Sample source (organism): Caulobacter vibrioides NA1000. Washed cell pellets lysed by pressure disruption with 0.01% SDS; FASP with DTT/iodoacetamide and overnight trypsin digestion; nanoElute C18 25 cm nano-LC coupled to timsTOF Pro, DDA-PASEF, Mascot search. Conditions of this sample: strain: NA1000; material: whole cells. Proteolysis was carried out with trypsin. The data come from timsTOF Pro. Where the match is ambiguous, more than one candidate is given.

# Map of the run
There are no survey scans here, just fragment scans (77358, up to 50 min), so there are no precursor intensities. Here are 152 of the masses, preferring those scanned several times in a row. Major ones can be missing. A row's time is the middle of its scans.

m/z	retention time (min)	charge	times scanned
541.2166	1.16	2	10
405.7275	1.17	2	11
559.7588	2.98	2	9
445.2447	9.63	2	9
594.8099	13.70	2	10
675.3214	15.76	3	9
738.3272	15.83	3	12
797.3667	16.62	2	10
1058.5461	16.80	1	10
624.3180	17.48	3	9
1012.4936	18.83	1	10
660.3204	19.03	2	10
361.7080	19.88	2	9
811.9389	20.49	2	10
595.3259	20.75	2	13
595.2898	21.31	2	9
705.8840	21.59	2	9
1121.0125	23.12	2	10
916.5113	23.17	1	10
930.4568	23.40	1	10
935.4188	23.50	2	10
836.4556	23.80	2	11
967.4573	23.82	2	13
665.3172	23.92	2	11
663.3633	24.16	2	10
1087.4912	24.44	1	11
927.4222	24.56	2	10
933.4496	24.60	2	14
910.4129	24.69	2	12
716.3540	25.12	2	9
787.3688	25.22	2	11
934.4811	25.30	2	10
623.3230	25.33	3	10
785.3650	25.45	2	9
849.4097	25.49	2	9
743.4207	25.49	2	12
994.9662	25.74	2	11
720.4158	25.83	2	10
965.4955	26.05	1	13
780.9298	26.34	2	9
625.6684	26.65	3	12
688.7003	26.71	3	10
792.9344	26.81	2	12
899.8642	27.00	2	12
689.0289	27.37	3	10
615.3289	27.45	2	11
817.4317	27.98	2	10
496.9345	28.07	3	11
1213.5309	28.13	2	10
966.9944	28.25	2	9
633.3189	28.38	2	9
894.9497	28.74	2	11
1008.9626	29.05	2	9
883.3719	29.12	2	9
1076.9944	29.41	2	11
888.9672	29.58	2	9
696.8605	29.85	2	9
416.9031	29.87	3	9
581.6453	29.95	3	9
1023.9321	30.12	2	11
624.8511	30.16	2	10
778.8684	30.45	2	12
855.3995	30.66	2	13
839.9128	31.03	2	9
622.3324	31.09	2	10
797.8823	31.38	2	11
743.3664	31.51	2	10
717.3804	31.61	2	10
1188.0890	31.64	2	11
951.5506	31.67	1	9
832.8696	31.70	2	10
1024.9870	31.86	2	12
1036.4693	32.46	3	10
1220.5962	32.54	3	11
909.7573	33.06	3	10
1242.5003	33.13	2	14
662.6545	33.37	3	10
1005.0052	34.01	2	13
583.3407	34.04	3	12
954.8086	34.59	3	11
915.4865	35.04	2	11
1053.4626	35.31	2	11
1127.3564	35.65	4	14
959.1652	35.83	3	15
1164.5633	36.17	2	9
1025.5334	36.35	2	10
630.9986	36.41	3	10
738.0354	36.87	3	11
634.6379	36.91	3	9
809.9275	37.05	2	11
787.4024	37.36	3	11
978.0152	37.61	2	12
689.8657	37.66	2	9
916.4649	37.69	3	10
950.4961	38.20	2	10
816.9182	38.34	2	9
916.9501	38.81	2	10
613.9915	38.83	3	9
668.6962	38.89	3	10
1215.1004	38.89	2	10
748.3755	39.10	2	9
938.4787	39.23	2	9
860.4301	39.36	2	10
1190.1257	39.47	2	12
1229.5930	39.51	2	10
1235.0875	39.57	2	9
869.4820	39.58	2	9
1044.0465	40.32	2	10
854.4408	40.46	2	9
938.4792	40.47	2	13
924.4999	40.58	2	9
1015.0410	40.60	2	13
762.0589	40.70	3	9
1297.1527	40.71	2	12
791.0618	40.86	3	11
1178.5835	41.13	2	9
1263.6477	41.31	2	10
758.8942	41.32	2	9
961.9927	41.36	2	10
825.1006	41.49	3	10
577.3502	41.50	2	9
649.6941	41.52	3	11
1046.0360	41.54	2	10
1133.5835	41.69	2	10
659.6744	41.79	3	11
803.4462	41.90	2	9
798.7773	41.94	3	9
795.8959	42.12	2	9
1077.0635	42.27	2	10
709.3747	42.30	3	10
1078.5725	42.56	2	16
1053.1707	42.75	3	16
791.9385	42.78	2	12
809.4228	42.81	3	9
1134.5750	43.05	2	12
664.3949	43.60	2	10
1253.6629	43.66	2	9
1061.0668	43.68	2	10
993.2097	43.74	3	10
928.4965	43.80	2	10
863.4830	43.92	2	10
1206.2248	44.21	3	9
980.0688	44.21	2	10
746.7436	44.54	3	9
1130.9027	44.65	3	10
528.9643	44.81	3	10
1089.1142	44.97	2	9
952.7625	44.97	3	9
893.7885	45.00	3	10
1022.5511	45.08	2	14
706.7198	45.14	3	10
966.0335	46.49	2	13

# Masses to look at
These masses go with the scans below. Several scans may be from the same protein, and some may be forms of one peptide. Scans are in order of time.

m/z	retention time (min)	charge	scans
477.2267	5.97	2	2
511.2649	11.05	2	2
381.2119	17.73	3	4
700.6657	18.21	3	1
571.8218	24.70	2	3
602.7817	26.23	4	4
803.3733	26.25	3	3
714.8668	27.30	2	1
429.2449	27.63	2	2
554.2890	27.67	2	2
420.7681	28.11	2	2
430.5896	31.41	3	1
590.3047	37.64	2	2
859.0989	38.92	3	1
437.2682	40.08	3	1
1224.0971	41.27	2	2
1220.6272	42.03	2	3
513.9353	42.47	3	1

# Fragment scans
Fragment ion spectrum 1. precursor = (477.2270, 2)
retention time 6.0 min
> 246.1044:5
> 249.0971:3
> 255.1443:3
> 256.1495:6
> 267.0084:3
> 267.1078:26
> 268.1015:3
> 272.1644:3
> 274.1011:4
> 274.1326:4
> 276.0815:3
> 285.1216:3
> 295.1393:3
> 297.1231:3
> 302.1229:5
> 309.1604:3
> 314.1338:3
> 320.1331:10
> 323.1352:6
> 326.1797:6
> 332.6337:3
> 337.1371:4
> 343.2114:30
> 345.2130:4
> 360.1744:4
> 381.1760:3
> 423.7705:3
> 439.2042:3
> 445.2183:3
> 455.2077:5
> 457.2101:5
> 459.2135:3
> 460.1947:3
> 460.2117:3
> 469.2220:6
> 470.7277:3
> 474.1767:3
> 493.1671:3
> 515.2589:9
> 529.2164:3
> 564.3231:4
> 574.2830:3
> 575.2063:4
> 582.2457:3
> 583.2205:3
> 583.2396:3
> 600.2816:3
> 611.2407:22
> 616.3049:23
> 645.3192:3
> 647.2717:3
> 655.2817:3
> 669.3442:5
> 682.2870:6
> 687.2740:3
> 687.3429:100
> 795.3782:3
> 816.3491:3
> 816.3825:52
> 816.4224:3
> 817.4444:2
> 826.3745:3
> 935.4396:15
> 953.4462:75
Leading candidate: HEATGDAPR 99%
Protein: DEAD-box RNA helicase-like protein (CCNA_01546, A0A0H3C896)
What each peak is: b2-H2O = 249.0971 | y2-NH3 = 255.1443 | b2 = 267.1078 | internal-TGD = 274.1011 | b6-H2O^2+ = 297.1231 | b3-H2O = 320.1331 | y3-NH3 = 326.1797 | b7-H2O^2+ = 332.6337 | y3 = 343.2114 | y5 = 515.2589 | b6 = 611.2407 | y6 = 616.3049 | y7-H2O = 669.3442 | b7 = 682.2870 | y7 = 687.3429 | y8 = 816.3825 | precursor = 953.4462

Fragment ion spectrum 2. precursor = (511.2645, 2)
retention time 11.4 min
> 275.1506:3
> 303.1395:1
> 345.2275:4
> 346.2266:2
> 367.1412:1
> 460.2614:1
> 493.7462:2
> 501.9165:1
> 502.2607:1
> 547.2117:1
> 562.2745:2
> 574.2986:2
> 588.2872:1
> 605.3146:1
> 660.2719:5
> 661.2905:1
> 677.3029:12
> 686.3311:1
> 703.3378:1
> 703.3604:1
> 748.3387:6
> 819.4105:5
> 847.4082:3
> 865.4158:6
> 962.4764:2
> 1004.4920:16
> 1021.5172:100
Leading candidate: RYQNDAVR 99%
Protein: DEAD-box RNA helicase-like protein (CCNA_01546, A0A0H3C896)
What each peak is: y3 = 345.2275 | precursor-H2O^2+ = 502.2607 | b4 = 562.2745 | y5 = 574.2986 | b5-NH3 = 660.2719 | b5 = 677.3029 | b6 = 748.3387 | a7 = 819.4105 | b7 = 847.4082 | y7 = 865.4158 | precursor = 1021.5172

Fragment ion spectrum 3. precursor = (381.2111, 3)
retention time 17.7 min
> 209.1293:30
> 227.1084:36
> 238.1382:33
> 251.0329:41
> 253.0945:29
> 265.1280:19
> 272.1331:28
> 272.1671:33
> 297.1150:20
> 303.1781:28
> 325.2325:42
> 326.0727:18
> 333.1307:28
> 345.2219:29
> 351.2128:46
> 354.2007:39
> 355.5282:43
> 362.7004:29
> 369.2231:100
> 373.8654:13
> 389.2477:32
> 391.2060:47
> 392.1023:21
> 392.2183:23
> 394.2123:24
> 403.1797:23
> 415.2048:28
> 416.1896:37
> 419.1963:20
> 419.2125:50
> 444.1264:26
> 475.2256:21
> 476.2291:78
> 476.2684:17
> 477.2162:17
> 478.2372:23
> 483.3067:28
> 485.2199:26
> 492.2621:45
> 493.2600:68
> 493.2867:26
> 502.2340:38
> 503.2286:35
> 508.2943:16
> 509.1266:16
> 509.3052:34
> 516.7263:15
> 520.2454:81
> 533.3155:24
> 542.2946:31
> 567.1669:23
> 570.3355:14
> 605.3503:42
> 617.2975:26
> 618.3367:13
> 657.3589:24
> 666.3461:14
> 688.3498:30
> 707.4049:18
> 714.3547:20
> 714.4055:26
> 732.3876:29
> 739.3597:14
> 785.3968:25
Leading candidate: RDFTPRPPR 99%
Protein: DEAD-box RNA helicase-like protein (CCNA_01546, A0A0H3C896)
What each peak is: b2 = 272.1331 | y2 = 272.1671 | y5-NH3^2+ = 303.1781 | y3-H2O = 351.2128 | y3 = 369.2231 | a3 = 391.2060 | b3 = 419.1963 | y8^2+ = 493.2600 | b4-H2O = 502.2340 | y4-NH3 = 508.2943 | b4 = 520.2454 | y5-NH3 = 605.3503 | b5 = 617.2975

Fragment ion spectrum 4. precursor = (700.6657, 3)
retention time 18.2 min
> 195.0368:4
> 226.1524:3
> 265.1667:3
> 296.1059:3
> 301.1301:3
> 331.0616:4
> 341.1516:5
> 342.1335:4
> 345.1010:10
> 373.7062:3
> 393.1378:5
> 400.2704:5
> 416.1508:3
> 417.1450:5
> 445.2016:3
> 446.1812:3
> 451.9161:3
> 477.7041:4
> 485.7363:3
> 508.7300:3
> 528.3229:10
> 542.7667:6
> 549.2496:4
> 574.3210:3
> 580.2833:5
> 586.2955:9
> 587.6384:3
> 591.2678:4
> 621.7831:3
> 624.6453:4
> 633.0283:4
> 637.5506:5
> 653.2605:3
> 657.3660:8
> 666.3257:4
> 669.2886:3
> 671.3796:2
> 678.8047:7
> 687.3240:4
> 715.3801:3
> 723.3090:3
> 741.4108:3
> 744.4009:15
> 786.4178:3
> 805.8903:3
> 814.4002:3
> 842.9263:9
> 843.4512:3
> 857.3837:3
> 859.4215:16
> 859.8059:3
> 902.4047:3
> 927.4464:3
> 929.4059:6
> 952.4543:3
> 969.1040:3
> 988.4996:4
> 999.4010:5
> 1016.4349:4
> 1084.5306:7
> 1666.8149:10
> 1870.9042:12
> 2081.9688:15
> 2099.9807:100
Leading candidate: DNDAPRPYSPQDSEGAPKR 99%
Protein: DEAD-box RNA helicase-like protein (CCNA_01546, A0A0H3C896)
What each peak is: b3 = 345.1010 | y3 = 400.2704 | y9-NH3^2+ = 485.7363 | b9^2+ = 508.7300 | y5 = 528.3229 | y10^2+ = 542.7667 | y11^2+ = 586.2955 | y6 = 657.3660 | b6 = 669.2886 | b12^2+ = 678.8047 | y7 = 744.4009 | y15^2+ = 842.9263 | y8 = 859.4215 | y17-NH3^2+ = 927.4464 | b8 = 929.4059 | b9-NH3 = 999.4010 | b9 = 1016.4349 | y10 = 1084.5306 | y15-H2O = 1666.8149 | y17 = 1870.9042

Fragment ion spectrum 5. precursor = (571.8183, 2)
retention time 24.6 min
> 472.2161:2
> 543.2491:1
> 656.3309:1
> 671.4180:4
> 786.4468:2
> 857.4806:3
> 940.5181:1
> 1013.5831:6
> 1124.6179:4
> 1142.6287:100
Leading candidate: ERADALQALR 99%
Protein: DEAD-box RNA helicase-like protein (CCNA_01546, A0A0H3C896)
What each peak is: b4 = 472.2161 | b5 = 543.2491 | b6 = 656.3309 | y6 = 671.4180 | y7 = 786.4468 | y8 = 857.4806 | y9 = 1013.5831 | precursor = 1142.6287

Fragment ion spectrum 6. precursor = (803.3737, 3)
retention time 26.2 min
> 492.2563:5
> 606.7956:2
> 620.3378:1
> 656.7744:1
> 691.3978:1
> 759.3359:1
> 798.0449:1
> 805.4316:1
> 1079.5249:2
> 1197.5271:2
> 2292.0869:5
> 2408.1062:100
Leading candidate: DHTPRPSSFGDDGFSNAKPYGR 60%
Protein: DEAD-box RNA helicase-like protein (CCNA_01546, A0A0H3C896), if the peptide is right
What each peak is: y4 = 492.2563 | b12^2+ = 656.7744 | y7 = 805.4316 | y10-NH3 = 1079.5249 | b11 = 1197.5271 | precursor = 2408.1062

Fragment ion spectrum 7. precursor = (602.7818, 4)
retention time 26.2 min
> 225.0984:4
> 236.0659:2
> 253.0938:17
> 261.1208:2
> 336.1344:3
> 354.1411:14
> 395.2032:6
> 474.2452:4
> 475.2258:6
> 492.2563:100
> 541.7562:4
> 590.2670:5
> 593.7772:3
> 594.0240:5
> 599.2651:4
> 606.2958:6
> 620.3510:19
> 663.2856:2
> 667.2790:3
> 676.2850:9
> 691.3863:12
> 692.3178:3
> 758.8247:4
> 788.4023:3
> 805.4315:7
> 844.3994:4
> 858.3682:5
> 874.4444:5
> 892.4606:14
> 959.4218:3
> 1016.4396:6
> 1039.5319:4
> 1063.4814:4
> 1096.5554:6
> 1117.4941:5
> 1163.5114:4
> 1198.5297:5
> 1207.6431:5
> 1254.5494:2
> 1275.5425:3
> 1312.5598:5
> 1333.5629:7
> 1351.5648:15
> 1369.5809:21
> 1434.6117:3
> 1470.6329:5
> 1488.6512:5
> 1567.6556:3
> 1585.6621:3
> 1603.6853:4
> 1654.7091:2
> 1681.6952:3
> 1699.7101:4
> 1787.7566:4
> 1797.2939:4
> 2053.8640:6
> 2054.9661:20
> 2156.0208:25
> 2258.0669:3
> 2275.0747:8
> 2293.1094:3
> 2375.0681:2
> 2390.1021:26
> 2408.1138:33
Leading candidate: DHTPRPSSFGDDGFSNAKPYGR 99%
Protein: DEAD-box RNA helicase-like protein (CCNA_01546, A0A0H3C896)
What each peak is: a2 = 225.0984 | b2 = 253.0938 | b3-H2O = 336.1344 | b3 = 354.1411 | y3 = 395.2032 | y4-H2O = 474.2452 | y4-NH3 = 475.2258 | y4 = 492.2563 | b10^2+ = 541.7562 | b5-NH3 = 590.2670 | b11^2+ = 599.2651 | y11^2+ = 606.2958 | y5 = 620.3510 | b13-H2O^2+ = 676.2850 | y6 = 691.3863 | y13^2+ = 692.3178 | b14^2+ = 758.8247 | y7-NH3 = 788.4023 | y7 = 805.4315 | y8-H2O = 874.4444 | y8 = 892.4606 | y9 = 1039.5319 | y10 = 1096.5554 | b21^2+ = 1117.4941 | b12 = 1312.5598 | b13-H2O = 1351.5648 | b13 = 1369.5809 | b15-H2O = 1585.6621 | b15 = 1603.6853 | b16-H2O = 1699.7101 | y19 = 2054.9661 | y20 = 2156.0208 | y21-H2O = 2275.0747 | y21 = 2293.1094 | precursor = 2408.1138

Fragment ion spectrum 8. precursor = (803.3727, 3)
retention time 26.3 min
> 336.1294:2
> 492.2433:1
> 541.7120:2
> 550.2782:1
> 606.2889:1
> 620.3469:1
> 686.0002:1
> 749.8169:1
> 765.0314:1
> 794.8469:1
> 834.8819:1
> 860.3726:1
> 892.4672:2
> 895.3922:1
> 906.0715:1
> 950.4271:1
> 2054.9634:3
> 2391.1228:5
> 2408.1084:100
The same neutral mass as scan 7, at another charge and at about the same time. Recurring here: scan 7's y5, y8, y11^2+ and y19.
Leading candidate: DHTPRPSSFGDDGFSNAKPYGR 60%
Protein: DEAD-box RNA helicase-like protein (CCNA_01546, A0A0H3C896), if the peptide is right
What each peak is: b3-H2O = 336.1294 | y11^2+ = 606.2889 | y5 = 620.3469 | b14-H2O^2+ = 749.8169 | y21^3+ = 765.0314 | y8 = 892.4672 | b18-NH3^2+ = 950.4271 | y19 = 2054.9634 | precursor = 2408.1084

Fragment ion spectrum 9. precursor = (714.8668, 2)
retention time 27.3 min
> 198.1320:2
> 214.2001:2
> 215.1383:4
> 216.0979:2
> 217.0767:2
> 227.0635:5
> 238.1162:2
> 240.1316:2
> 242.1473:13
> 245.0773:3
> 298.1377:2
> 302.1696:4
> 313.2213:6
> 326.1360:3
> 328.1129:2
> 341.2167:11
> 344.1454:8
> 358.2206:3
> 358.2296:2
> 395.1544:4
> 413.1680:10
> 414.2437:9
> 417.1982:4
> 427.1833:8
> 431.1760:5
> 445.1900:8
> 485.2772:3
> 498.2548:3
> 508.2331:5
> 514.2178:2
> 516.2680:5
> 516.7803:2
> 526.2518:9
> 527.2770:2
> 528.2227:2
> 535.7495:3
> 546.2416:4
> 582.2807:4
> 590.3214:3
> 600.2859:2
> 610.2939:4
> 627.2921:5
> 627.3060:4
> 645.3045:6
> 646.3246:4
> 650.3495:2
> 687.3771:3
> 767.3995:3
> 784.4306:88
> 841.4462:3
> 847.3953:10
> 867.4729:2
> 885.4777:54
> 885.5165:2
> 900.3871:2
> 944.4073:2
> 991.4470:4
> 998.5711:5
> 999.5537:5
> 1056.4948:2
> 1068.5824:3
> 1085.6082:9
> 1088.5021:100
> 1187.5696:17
Leading candidate: EDVSITPTTAPAAR 99%
Protein: DEAD-box RNA helicase-like protein (CCNA_01546, A0A0H3C896)
What each peak is: internal-IT = 215.1383 | b2-H2O = 227.0635 | internal-APA = 240.1316 | b2 = 245.0773 | internal-SIT = 302.1696 | b3-H2O = 326.1360 | b3 = 344.1454 | b4-H2O = 413.1680 | y4 = 414.2437 | b4 = 431.1760 | y5 = 485.2772 | b5-H2O = 526.2518 | b6-H2O = 627.2921 | b6 = 645.3045 | y13^2+ = 650.3495 | y7 = 687.3771 | y8-NH3 = 767.3995 | y8 = 784.4306 | y9-H2O = 867.4729 | y9 = 885.4777 | y10 = 998.5711 | y11-NH3 = 1068.5824 | y11 = 1085.6082

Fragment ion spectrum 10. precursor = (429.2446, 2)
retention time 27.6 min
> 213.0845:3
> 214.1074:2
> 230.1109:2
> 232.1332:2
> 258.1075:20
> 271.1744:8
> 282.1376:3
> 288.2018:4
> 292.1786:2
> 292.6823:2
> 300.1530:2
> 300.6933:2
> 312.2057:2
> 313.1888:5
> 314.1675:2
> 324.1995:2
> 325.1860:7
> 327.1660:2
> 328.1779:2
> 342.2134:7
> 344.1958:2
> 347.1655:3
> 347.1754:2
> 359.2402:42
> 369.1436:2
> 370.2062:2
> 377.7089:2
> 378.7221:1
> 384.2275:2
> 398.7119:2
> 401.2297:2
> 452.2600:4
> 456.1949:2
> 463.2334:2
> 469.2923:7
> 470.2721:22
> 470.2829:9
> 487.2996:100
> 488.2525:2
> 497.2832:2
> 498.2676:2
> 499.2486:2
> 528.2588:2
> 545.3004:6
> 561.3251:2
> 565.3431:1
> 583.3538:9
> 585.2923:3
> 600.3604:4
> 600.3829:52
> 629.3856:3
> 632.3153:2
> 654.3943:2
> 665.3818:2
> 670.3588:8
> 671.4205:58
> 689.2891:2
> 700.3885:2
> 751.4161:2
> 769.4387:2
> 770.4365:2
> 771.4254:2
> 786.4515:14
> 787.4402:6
Against scan 5, the neutral mass is about 285.15 Da lighter. Recurring here: that scan's y6 and y7. Shifted by that mass: that scan's b5 to 258.1075 (b3 here).
Leading candidate: ADALQALR 99%
Protein: DEAD-box RNA helicase-like protein (CCNA_01546, A0A0H3C896)
What each peak is: a3 = 230.1109 | b3 = 258.1075 | y2-NH3 = 271.1744 | y2 = 288.2018 | y5-NH3^2+ = 292.1786 | internal-DAL = 300.1530 | y5^2+ = 300.6933 | internal-ALQ = 313.1888 | y3-NH3 = 342.2134 | y3 = 359.2402 | y4-NH3 = 470.2721 | y4 = 487.2996 | b5 = 499.2486 | y5-NH3 = 583.3538 | y5 = 600.3829 | y6-NH3 = 654.3943 | y6 = 671.4205 | y7 = 786.4515

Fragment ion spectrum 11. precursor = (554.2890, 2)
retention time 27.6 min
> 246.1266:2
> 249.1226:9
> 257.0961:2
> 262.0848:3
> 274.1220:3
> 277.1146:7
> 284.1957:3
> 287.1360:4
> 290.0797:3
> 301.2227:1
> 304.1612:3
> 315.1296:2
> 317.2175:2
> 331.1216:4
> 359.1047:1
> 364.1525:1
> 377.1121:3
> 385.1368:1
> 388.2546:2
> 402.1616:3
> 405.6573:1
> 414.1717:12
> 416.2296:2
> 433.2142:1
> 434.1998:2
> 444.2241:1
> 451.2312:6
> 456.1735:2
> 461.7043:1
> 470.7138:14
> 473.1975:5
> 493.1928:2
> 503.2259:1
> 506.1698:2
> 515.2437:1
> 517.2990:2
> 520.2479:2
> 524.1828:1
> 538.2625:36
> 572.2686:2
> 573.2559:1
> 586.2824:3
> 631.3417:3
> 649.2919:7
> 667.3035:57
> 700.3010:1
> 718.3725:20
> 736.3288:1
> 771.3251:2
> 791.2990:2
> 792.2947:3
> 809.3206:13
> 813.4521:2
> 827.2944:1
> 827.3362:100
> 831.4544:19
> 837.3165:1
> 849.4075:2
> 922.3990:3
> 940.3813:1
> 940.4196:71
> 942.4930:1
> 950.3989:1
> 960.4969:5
Leading candidate: FEISNEAAVK 99%
Protein: DEAD-box RNA helicase-like protein (CCNA_01546, A0A0H3C896)
What each peak is: a2 = 249.1226 | b2 = 277.1146 | y3 = 317.2175 | y4 = 388.2546 | y8^2+ = 416.2296 | y5 = 517.2990 | y6 = 631.3417 | y7 = 718.3725 | y8-H2O = 813.4521 | y8 = 831.4544 | y9-H2O = 942.4930 | y9 = 960.4969

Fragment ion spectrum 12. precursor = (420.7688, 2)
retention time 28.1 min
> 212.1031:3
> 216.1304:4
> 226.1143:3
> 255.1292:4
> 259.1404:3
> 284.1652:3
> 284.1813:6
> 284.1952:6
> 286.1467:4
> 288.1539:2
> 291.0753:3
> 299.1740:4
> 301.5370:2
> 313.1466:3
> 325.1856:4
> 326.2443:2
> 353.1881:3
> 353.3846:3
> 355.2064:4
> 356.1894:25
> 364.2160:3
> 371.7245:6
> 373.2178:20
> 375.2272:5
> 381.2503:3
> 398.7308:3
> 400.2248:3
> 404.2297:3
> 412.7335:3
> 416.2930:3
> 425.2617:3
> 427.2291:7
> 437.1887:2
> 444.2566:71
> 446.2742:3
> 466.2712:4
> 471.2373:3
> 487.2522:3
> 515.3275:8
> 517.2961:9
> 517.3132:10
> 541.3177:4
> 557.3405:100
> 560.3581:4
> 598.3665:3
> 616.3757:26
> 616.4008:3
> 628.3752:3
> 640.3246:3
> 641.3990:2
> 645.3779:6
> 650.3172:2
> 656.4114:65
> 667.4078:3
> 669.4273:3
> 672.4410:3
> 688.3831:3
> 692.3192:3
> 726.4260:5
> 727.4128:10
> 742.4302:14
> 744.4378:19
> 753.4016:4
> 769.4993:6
Leading candidate: ALVIAPTR 99%
Protein: DEAD-box RNA helicase-like protein (CCNA_01546, A0A0H3C896)
What each peak is: y2-NH3 = 259.1404 | b3 = 284.1952 | internal-LVI = 326.2443 | y3-H2O = 355.2064 | y3-NH3 = 356.1894 | y3 = 373.2178 | internal-VIAP = 381.2503 | y4-NH3 = 427.2291 | y4 = 444.2566 | y5 = 557.3405 | y6 = 656.4114 | y7 = 769.4993

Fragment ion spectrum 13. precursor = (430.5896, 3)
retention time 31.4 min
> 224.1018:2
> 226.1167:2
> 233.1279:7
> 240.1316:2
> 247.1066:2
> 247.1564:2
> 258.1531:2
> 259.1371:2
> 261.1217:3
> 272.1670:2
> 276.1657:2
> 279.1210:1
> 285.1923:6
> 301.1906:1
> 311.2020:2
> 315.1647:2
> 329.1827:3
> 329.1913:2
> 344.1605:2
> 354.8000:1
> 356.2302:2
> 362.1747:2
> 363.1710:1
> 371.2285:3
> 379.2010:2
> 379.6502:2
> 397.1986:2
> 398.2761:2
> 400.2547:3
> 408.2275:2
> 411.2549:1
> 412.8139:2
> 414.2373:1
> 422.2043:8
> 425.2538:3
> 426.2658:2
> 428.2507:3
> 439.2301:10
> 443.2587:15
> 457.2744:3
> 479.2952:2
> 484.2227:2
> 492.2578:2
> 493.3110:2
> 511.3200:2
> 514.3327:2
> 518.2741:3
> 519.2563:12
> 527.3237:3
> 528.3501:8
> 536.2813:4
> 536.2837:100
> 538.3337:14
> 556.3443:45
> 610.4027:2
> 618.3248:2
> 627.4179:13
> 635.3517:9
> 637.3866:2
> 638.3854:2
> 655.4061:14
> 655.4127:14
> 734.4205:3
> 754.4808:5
Leading candidate: KGVSALVVPYTR 99%
Protein: DEAD-box RNA helicase-like protein (CCNA_01546, A0A0H3C896)
What each peak is: internal-PY-CO = 233.1279 | y2-H2O = 258.1531 | y2-NH3 = 259.1371 | internal-PY = 261.1217 | y2 = 276.1657 | b3 = 285.1923 | internal-GVSA = 315.1647 | internal-VSAL = 371.2285 | y3-NH3 = 422.2043 | b5-H2O = 425.2538 | b9^2+ = 426.2658 | y3 = 439.2301 | b5 = 443.2587 | y4-H2O = 518.2741 | y4-NH3 = 519.2563 | a6 = 528.3501 | y4 = 536.2837 | b6-H2O = 538.3337 | b6 = 556.3443 | y5-NH3 = 618.3248 | a7 = 627.4179 | y5 = 635.3517 | b7-NH3 = 638.3854 | b7 = 655.4127 | y6 = 734.4205 | b8 = 754.4808

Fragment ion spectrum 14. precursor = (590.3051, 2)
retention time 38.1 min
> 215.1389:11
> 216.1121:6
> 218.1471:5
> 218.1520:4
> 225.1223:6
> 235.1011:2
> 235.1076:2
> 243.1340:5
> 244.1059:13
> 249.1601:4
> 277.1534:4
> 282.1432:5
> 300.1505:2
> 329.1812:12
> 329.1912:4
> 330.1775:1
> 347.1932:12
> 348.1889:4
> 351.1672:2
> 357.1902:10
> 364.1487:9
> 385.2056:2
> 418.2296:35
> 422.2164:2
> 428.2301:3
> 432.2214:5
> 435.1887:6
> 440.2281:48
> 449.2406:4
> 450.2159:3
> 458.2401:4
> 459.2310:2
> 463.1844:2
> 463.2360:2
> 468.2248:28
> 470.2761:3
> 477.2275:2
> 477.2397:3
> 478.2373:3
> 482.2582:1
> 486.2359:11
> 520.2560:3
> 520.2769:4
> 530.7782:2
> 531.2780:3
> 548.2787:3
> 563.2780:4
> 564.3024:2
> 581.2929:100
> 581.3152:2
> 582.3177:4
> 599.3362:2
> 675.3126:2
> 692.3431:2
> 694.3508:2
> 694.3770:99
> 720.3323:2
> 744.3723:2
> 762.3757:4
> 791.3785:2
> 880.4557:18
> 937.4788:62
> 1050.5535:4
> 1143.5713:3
Leading candidate: ELGWLYAEAK 99%
Protein: DEAD-box RNA helicase-like protein (CCNA_01546, A0A0H3C896)
What each peak is: a2 = 215.1389 | internal-GW-CO = 216.1121 | y2 = 218.1520 | b2-H2O = 225.1223 | internal-YA = 235.1076 | b2 = 243.1340 | internal-GW = 244.1059 | internal-LY-CO = 249.1601 | internal-LY = 277.1534 | b3-H2O = 282.1432 | y3-H2O = 329.1812 | y3 = 347.1932 | internal-LYA = 348.1889 | internal-LGW = 357.1902 | internal-YAE = 364.1487 | y4 = 418.2296 | y7-NH3^2+ = 432.2214 | internal-YAEA = 435.1887 | a4 = 458.2401 | internal-WLY = 463.2360 | b4-H2O = 468.2248 | internal-LGWL = 470.2761 | b4 = 486.2359 | internal-GWLY = 520.2560 | y5-H2O = 563.2780 | y5 = 581.2929 | y6 = 694.3770 | b6-H2O = 744.3723 | b6 = 762.3757 | y7 = 880.4557 | y8 = 937.4788 | y9 = 1050.5535

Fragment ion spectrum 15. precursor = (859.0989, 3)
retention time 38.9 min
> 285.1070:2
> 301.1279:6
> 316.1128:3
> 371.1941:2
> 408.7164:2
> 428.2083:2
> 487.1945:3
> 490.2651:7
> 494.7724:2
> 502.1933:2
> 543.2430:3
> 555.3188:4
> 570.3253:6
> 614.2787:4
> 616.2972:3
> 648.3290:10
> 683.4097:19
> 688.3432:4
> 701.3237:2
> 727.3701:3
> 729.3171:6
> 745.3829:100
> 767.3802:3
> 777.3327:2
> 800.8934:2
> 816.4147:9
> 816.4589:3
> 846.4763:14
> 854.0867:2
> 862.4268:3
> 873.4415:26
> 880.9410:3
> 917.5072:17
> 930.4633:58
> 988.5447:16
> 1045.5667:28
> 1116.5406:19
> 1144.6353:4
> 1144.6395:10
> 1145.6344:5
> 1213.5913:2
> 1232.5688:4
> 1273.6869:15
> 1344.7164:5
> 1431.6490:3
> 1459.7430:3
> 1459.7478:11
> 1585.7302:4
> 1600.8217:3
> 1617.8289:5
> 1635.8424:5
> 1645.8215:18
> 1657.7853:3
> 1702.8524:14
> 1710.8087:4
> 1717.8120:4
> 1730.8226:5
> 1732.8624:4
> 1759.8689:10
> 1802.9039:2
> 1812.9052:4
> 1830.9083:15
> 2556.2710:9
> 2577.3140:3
Leading candidate: KAEQLLYAAGVEADWGGAPSADSIR 99%
Protein: DEAD-box RNA helicase-like protein (CCNA_01546, A0A0H3C896)
What each peak is: internal-WGG = 301.1279 | internal-EAD = 316.1128 | internal-EQL = 371.1941 | y8^2+ = 408.7164 | y4 = 490.2651 | b9^2+ = 494.7724 | internal-EADW = 502.1933 | b5 = 570.3253 | y6 = 648.3290 | b6 = 683.4097 | y7-H2O = 727.3701 | y7 = 745.3829 | y8 = 816.4147 | b7 = 846.4763 | y9 = 873.4415 | b8 = 917.5072 | y10 = 930.4633 | b9 = 988.5447 | b10 = 1045.5667 | y11 = 1116.5406 | b11 = 1144.6353 | b11 13C = 1145.6344 | b12 = 1273.6869 | b13 = 1344.7164 | y14 = 1431.6490 | b14 = 1459.7430 | a15 = 1617.8289 | b15 = 1645.8215 | b16 = 1702.8524 | b17 = 1759.8689 | a18 = 1802.9039 | b18-H2O = 1812.9052 | b18 = 1830.9083

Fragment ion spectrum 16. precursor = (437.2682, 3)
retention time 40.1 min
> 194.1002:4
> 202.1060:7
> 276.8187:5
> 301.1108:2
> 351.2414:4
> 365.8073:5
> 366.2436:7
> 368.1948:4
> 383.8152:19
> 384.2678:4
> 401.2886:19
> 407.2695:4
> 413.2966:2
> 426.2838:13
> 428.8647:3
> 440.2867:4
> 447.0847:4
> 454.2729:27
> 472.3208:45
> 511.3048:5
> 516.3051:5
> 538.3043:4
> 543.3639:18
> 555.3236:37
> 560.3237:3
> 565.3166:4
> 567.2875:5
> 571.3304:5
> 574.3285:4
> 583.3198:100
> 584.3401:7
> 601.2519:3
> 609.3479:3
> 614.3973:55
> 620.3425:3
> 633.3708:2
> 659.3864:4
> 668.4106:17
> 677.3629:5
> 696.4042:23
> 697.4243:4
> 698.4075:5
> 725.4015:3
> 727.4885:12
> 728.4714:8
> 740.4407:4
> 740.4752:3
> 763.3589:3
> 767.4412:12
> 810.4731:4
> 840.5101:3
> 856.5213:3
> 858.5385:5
Leading candidate: RTPVEIAAALIR 99%
Protein: DEAD-box RNA helicase-like protein (CCNA_01546, A0A0H3C896)
What each peak is: y3-NH3 = 384.2678 | y3 = 401.2886 | a4 = 426.2838 | b4 = 454.2729 | y4 = 472.3208 | y5 = 543.3639 | a5 = 555.3236 | b5-H2O = 565.3166 | b5 = 583.3198 | y6 = 614.3973 | a6 = 668.4106 | b6 = 696.4042 | y7 = 727.4885 | b7 = 767.4412 | y8 = 856.5213

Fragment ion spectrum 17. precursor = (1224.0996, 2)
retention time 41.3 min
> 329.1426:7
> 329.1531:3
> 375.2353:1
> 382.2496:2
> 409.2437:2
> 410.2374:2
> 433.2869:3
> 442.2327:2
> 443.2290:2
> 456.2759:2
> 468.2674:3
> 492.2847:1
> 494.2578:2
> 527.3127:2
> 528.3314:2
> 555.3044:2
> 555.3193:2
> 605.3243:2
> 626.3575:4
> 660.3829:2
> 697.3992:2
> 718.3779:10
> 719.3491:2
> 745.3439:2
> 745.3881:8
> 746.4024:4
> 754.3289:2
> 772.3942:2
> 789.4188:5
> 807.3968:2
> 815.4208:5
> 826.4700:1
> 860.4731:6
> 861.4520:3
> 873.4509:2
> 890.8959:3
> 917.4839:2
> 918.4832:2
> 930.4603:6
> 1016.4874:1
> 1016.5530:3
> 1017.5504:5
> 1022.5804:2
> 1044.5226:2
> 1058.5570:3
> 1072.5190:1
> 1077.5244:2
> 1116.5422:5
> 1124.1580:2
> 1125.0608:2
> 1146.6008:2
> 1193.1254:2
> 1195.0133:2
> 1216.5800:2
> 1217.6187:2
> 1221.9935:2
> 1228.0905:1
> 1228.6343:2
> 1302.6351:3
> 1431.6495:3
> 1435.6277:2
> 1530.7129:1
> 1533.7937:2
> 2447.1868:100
Relative to scan 15, this peptide measures about 128.09 Da lighter. The peaks in common include that scan's y7, y9, y10, y11 and y14. Shifted by that mass: scan 15's b5 to 442.2327 (b4 here), b6 to 555.3193 (b5 here), b7 to 718.3779 (b6 here), b8 to 789.4188 (b7 here), b10 to 917.4839 (b9 here).
Leading candidate: AEQLLYAAGVEADWGGAPSADSIR 99%
Protein: DEAD-box RNA helicase-like protein (CCNA_01546, A0A0H3C896)
What each peak is: b3 = 329.1426 | y3 = 375.2353 | b4 = 442.2327 | b5 = 555.3193 | b6 = 718.3779 | y7 = 745.3881 | b7-NH3 = 772.3942 | b7 = 789.4188 | y9 = 873.4509 | b9 = 917.4839 | b9 13C = 918.4832 | y10 = 930.4603 | b10 = 1016.5530 | y11 = 1116.5422 | y14 = 1431.6495 | y15 = 1530.7129 | precursor = 2447.1868

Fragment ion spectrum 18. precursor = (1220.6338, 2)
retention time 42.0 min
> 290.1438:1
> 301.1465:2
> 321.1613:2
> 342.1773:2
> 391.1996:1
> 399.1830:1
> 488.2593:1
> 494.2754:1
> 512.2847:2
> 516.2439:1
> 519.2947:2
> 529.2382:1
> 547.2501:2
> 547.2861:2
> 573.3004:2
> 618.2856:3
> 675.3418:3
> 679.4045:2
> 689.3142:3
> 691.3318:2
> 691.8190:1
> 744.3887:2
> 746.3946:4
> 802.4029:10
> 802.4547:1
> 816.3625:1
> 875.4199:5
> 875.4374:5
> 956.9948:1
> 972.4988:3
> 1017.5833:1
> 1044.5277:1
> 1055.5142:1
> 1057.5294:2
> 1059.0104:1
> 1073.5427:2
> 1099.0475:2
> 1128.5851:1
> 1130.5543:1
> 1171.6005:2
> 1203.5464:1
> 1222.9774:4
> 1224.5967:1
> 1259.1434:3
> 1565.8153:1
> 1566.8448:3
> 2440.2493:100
Leading candidate: ALAAQGYAEPTPVQAAVLAADAADR 99%
Protein: DEAD-box RNA helicase-like protein (CCNA_01546, A0A0H3C896)
What each peak is: y2 = 290.1438 | internal-AEPT = 399.1830 | b6-H2O = 494.2754 | b6 = 512.2847 | y5-H2O = 529.2382 | y5 = 547.2501 | y6 = 618.2856 | b7 = 675.3418 | y7 = 689.3142 | b8 = 746.3946 | y8 = 802.4029 | b9 = 875.4199 | y10 = 972.4988 | b11-H2O = 1055.5142 | y21^2+ = 1057.5294 | b11 = 1073.5427 | y23^2+ = 1128.5851 | y12 = 1171.6005 | y16 = 1565.8153 | precursor = 2440.2493

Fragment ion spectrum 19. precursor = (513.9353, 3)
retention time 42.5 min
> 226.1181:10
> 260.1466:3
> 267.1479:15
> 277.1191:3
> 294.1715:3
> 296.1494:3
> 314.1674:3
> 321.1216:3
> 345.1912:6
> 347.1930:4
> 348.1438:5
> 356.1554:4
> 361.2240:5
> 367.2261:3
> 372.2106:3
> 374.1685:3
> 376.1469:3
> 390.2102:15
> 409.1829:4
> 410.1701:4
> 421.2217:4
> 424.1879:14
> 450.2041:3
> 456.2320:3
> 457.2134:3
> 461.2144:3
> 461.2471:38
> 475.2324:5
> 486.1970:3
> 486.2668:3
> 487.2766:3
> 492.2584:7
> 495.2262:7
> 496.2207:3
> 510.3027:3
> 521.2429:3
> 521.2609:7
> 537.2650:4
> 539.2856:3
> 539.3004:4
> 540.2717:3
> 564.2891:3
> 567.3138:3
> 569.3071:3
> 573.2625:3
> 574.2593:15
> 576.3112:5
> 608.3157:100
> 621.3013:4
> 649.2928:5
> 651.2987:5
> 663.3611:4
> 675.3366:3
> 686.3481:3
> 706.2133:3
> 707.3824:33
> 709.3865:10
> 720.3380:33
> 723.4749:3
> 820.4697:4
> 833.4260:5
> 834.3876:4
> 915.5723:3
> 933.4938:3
Leading candidate: FFEAPGALVFANTR 99%
Protein: DEAD-box RNA helicase-like protein (CCNA_01546, A0A0H3C896)
What each peak is: internal-APG = 226.1181 | a2 = 267.1479 | internal-FE = 277.1191 | y5-NH3^2+ = 296.1494 | y6-H2O^2+ = 345.1912 | y3 = 390.2102 | b3 = 424.1879 | y4 = 461.2471 | b4 = 495.2262 | y5 = 608.3157 | a6 = 621.3013 | b6 = 649.2928 | y6 = 707.3824 | b7 = 720.3380 | y7 = 820.4697 | b8 = 833.4260

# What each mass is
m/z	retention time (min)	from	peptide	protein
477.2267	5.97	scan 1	HEATGDAPR	DEAD-box RNA helicase-like protein (A0A0H3C896)
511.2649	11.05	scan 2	RYQNDAVR	DEAD-box RNA helicase-like protein (A0A0H3C896)
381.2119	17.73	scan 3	RDFTPRPPR	DEAD-box RNA helicase-like protein (A0A0H3C896)
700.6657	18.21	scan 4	DNDAPRPYSPQDSEGAPKR	DEAD-box RNA helicase-like protein (A0A0H3C896)
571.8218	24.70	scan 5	ERADALQALR	DEAD-box RNA helicase-like protein (A0A0H3C896)
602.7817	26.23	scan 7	DHTPRPSSFGDDGFSNAKPYGR	DEAD-box RNA helicase-like protein (A0A0H3C896)
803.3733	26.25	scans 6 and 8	DHTPRPSSFGDDGFSNAKPYGR (uncertain)	DEAD-box RNA helicase-like protein (A0A0H3C896), if the peptide is right
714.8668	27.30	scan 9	EDVSITPTTAPAAR	DEAD-box RNA helicase-like protein (A0A0H3C896)
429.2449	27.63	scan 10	ADALQALR	DEAD-box RNA helicase-like protein (A0A0H3C896)
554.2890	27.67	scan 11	FEISNEAAVK	DEAD-box RNA helicase-like protein (A0A0H3C896)
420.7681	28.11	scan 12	ALVIAPTR	DEAD-box RNA helicase-like protein (A0A0H3C896)
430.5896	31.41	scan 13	KGVSALVVPYTR	DEAD-box RNA helicase-like protein (A0A0H3C896)
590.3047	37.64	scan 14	ELGWLYAEAK	DEAD-box RNA helicase-like protein (A0A0H3C896)
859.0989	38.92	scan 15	KAEQLLYAAGVEADWGGAPSADSIR	DEAD-box RNA helicase-like protein (A0A0H3C896)
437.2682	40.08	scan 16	RTPVEIAAALIR	DEAD-box RNA helicase-like protein (A0A0H3C896)
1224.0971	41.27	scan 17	AEQLLYAAGVEADWGGAPSADSIR	DEAD-box RNA helicase-like protein (A0A0H3C896)
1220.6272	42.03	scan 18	ALAAQGYAEPTPVQAAVLAADAADR	DEAD-box RNA helicase-like protein (A0A0H3C896)
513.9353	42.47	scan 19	FFEAPGALVFANTR	DEAD-box RNA helicase-like protein (A0A0H3C896)

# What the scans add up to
- Scans 1, 2, 3, 4, 5, 7, 9, 10, 11, 12, 13, 14, 15, 16, 17, 18 and 19: 17 peptides of DEAD-box RNA helicase-like protein (CCNA_01546, A0A0H3C896). These scans cover residues 13-37, 76-83, 92-101, 198-205, 240-253, 281-290, 340-351, 354-378, 410-421, 516-525, 536-549, 555-563, 596-617, 633-651 and 657-665 of its 741 residues. Scans 6 and 8 may belong here too.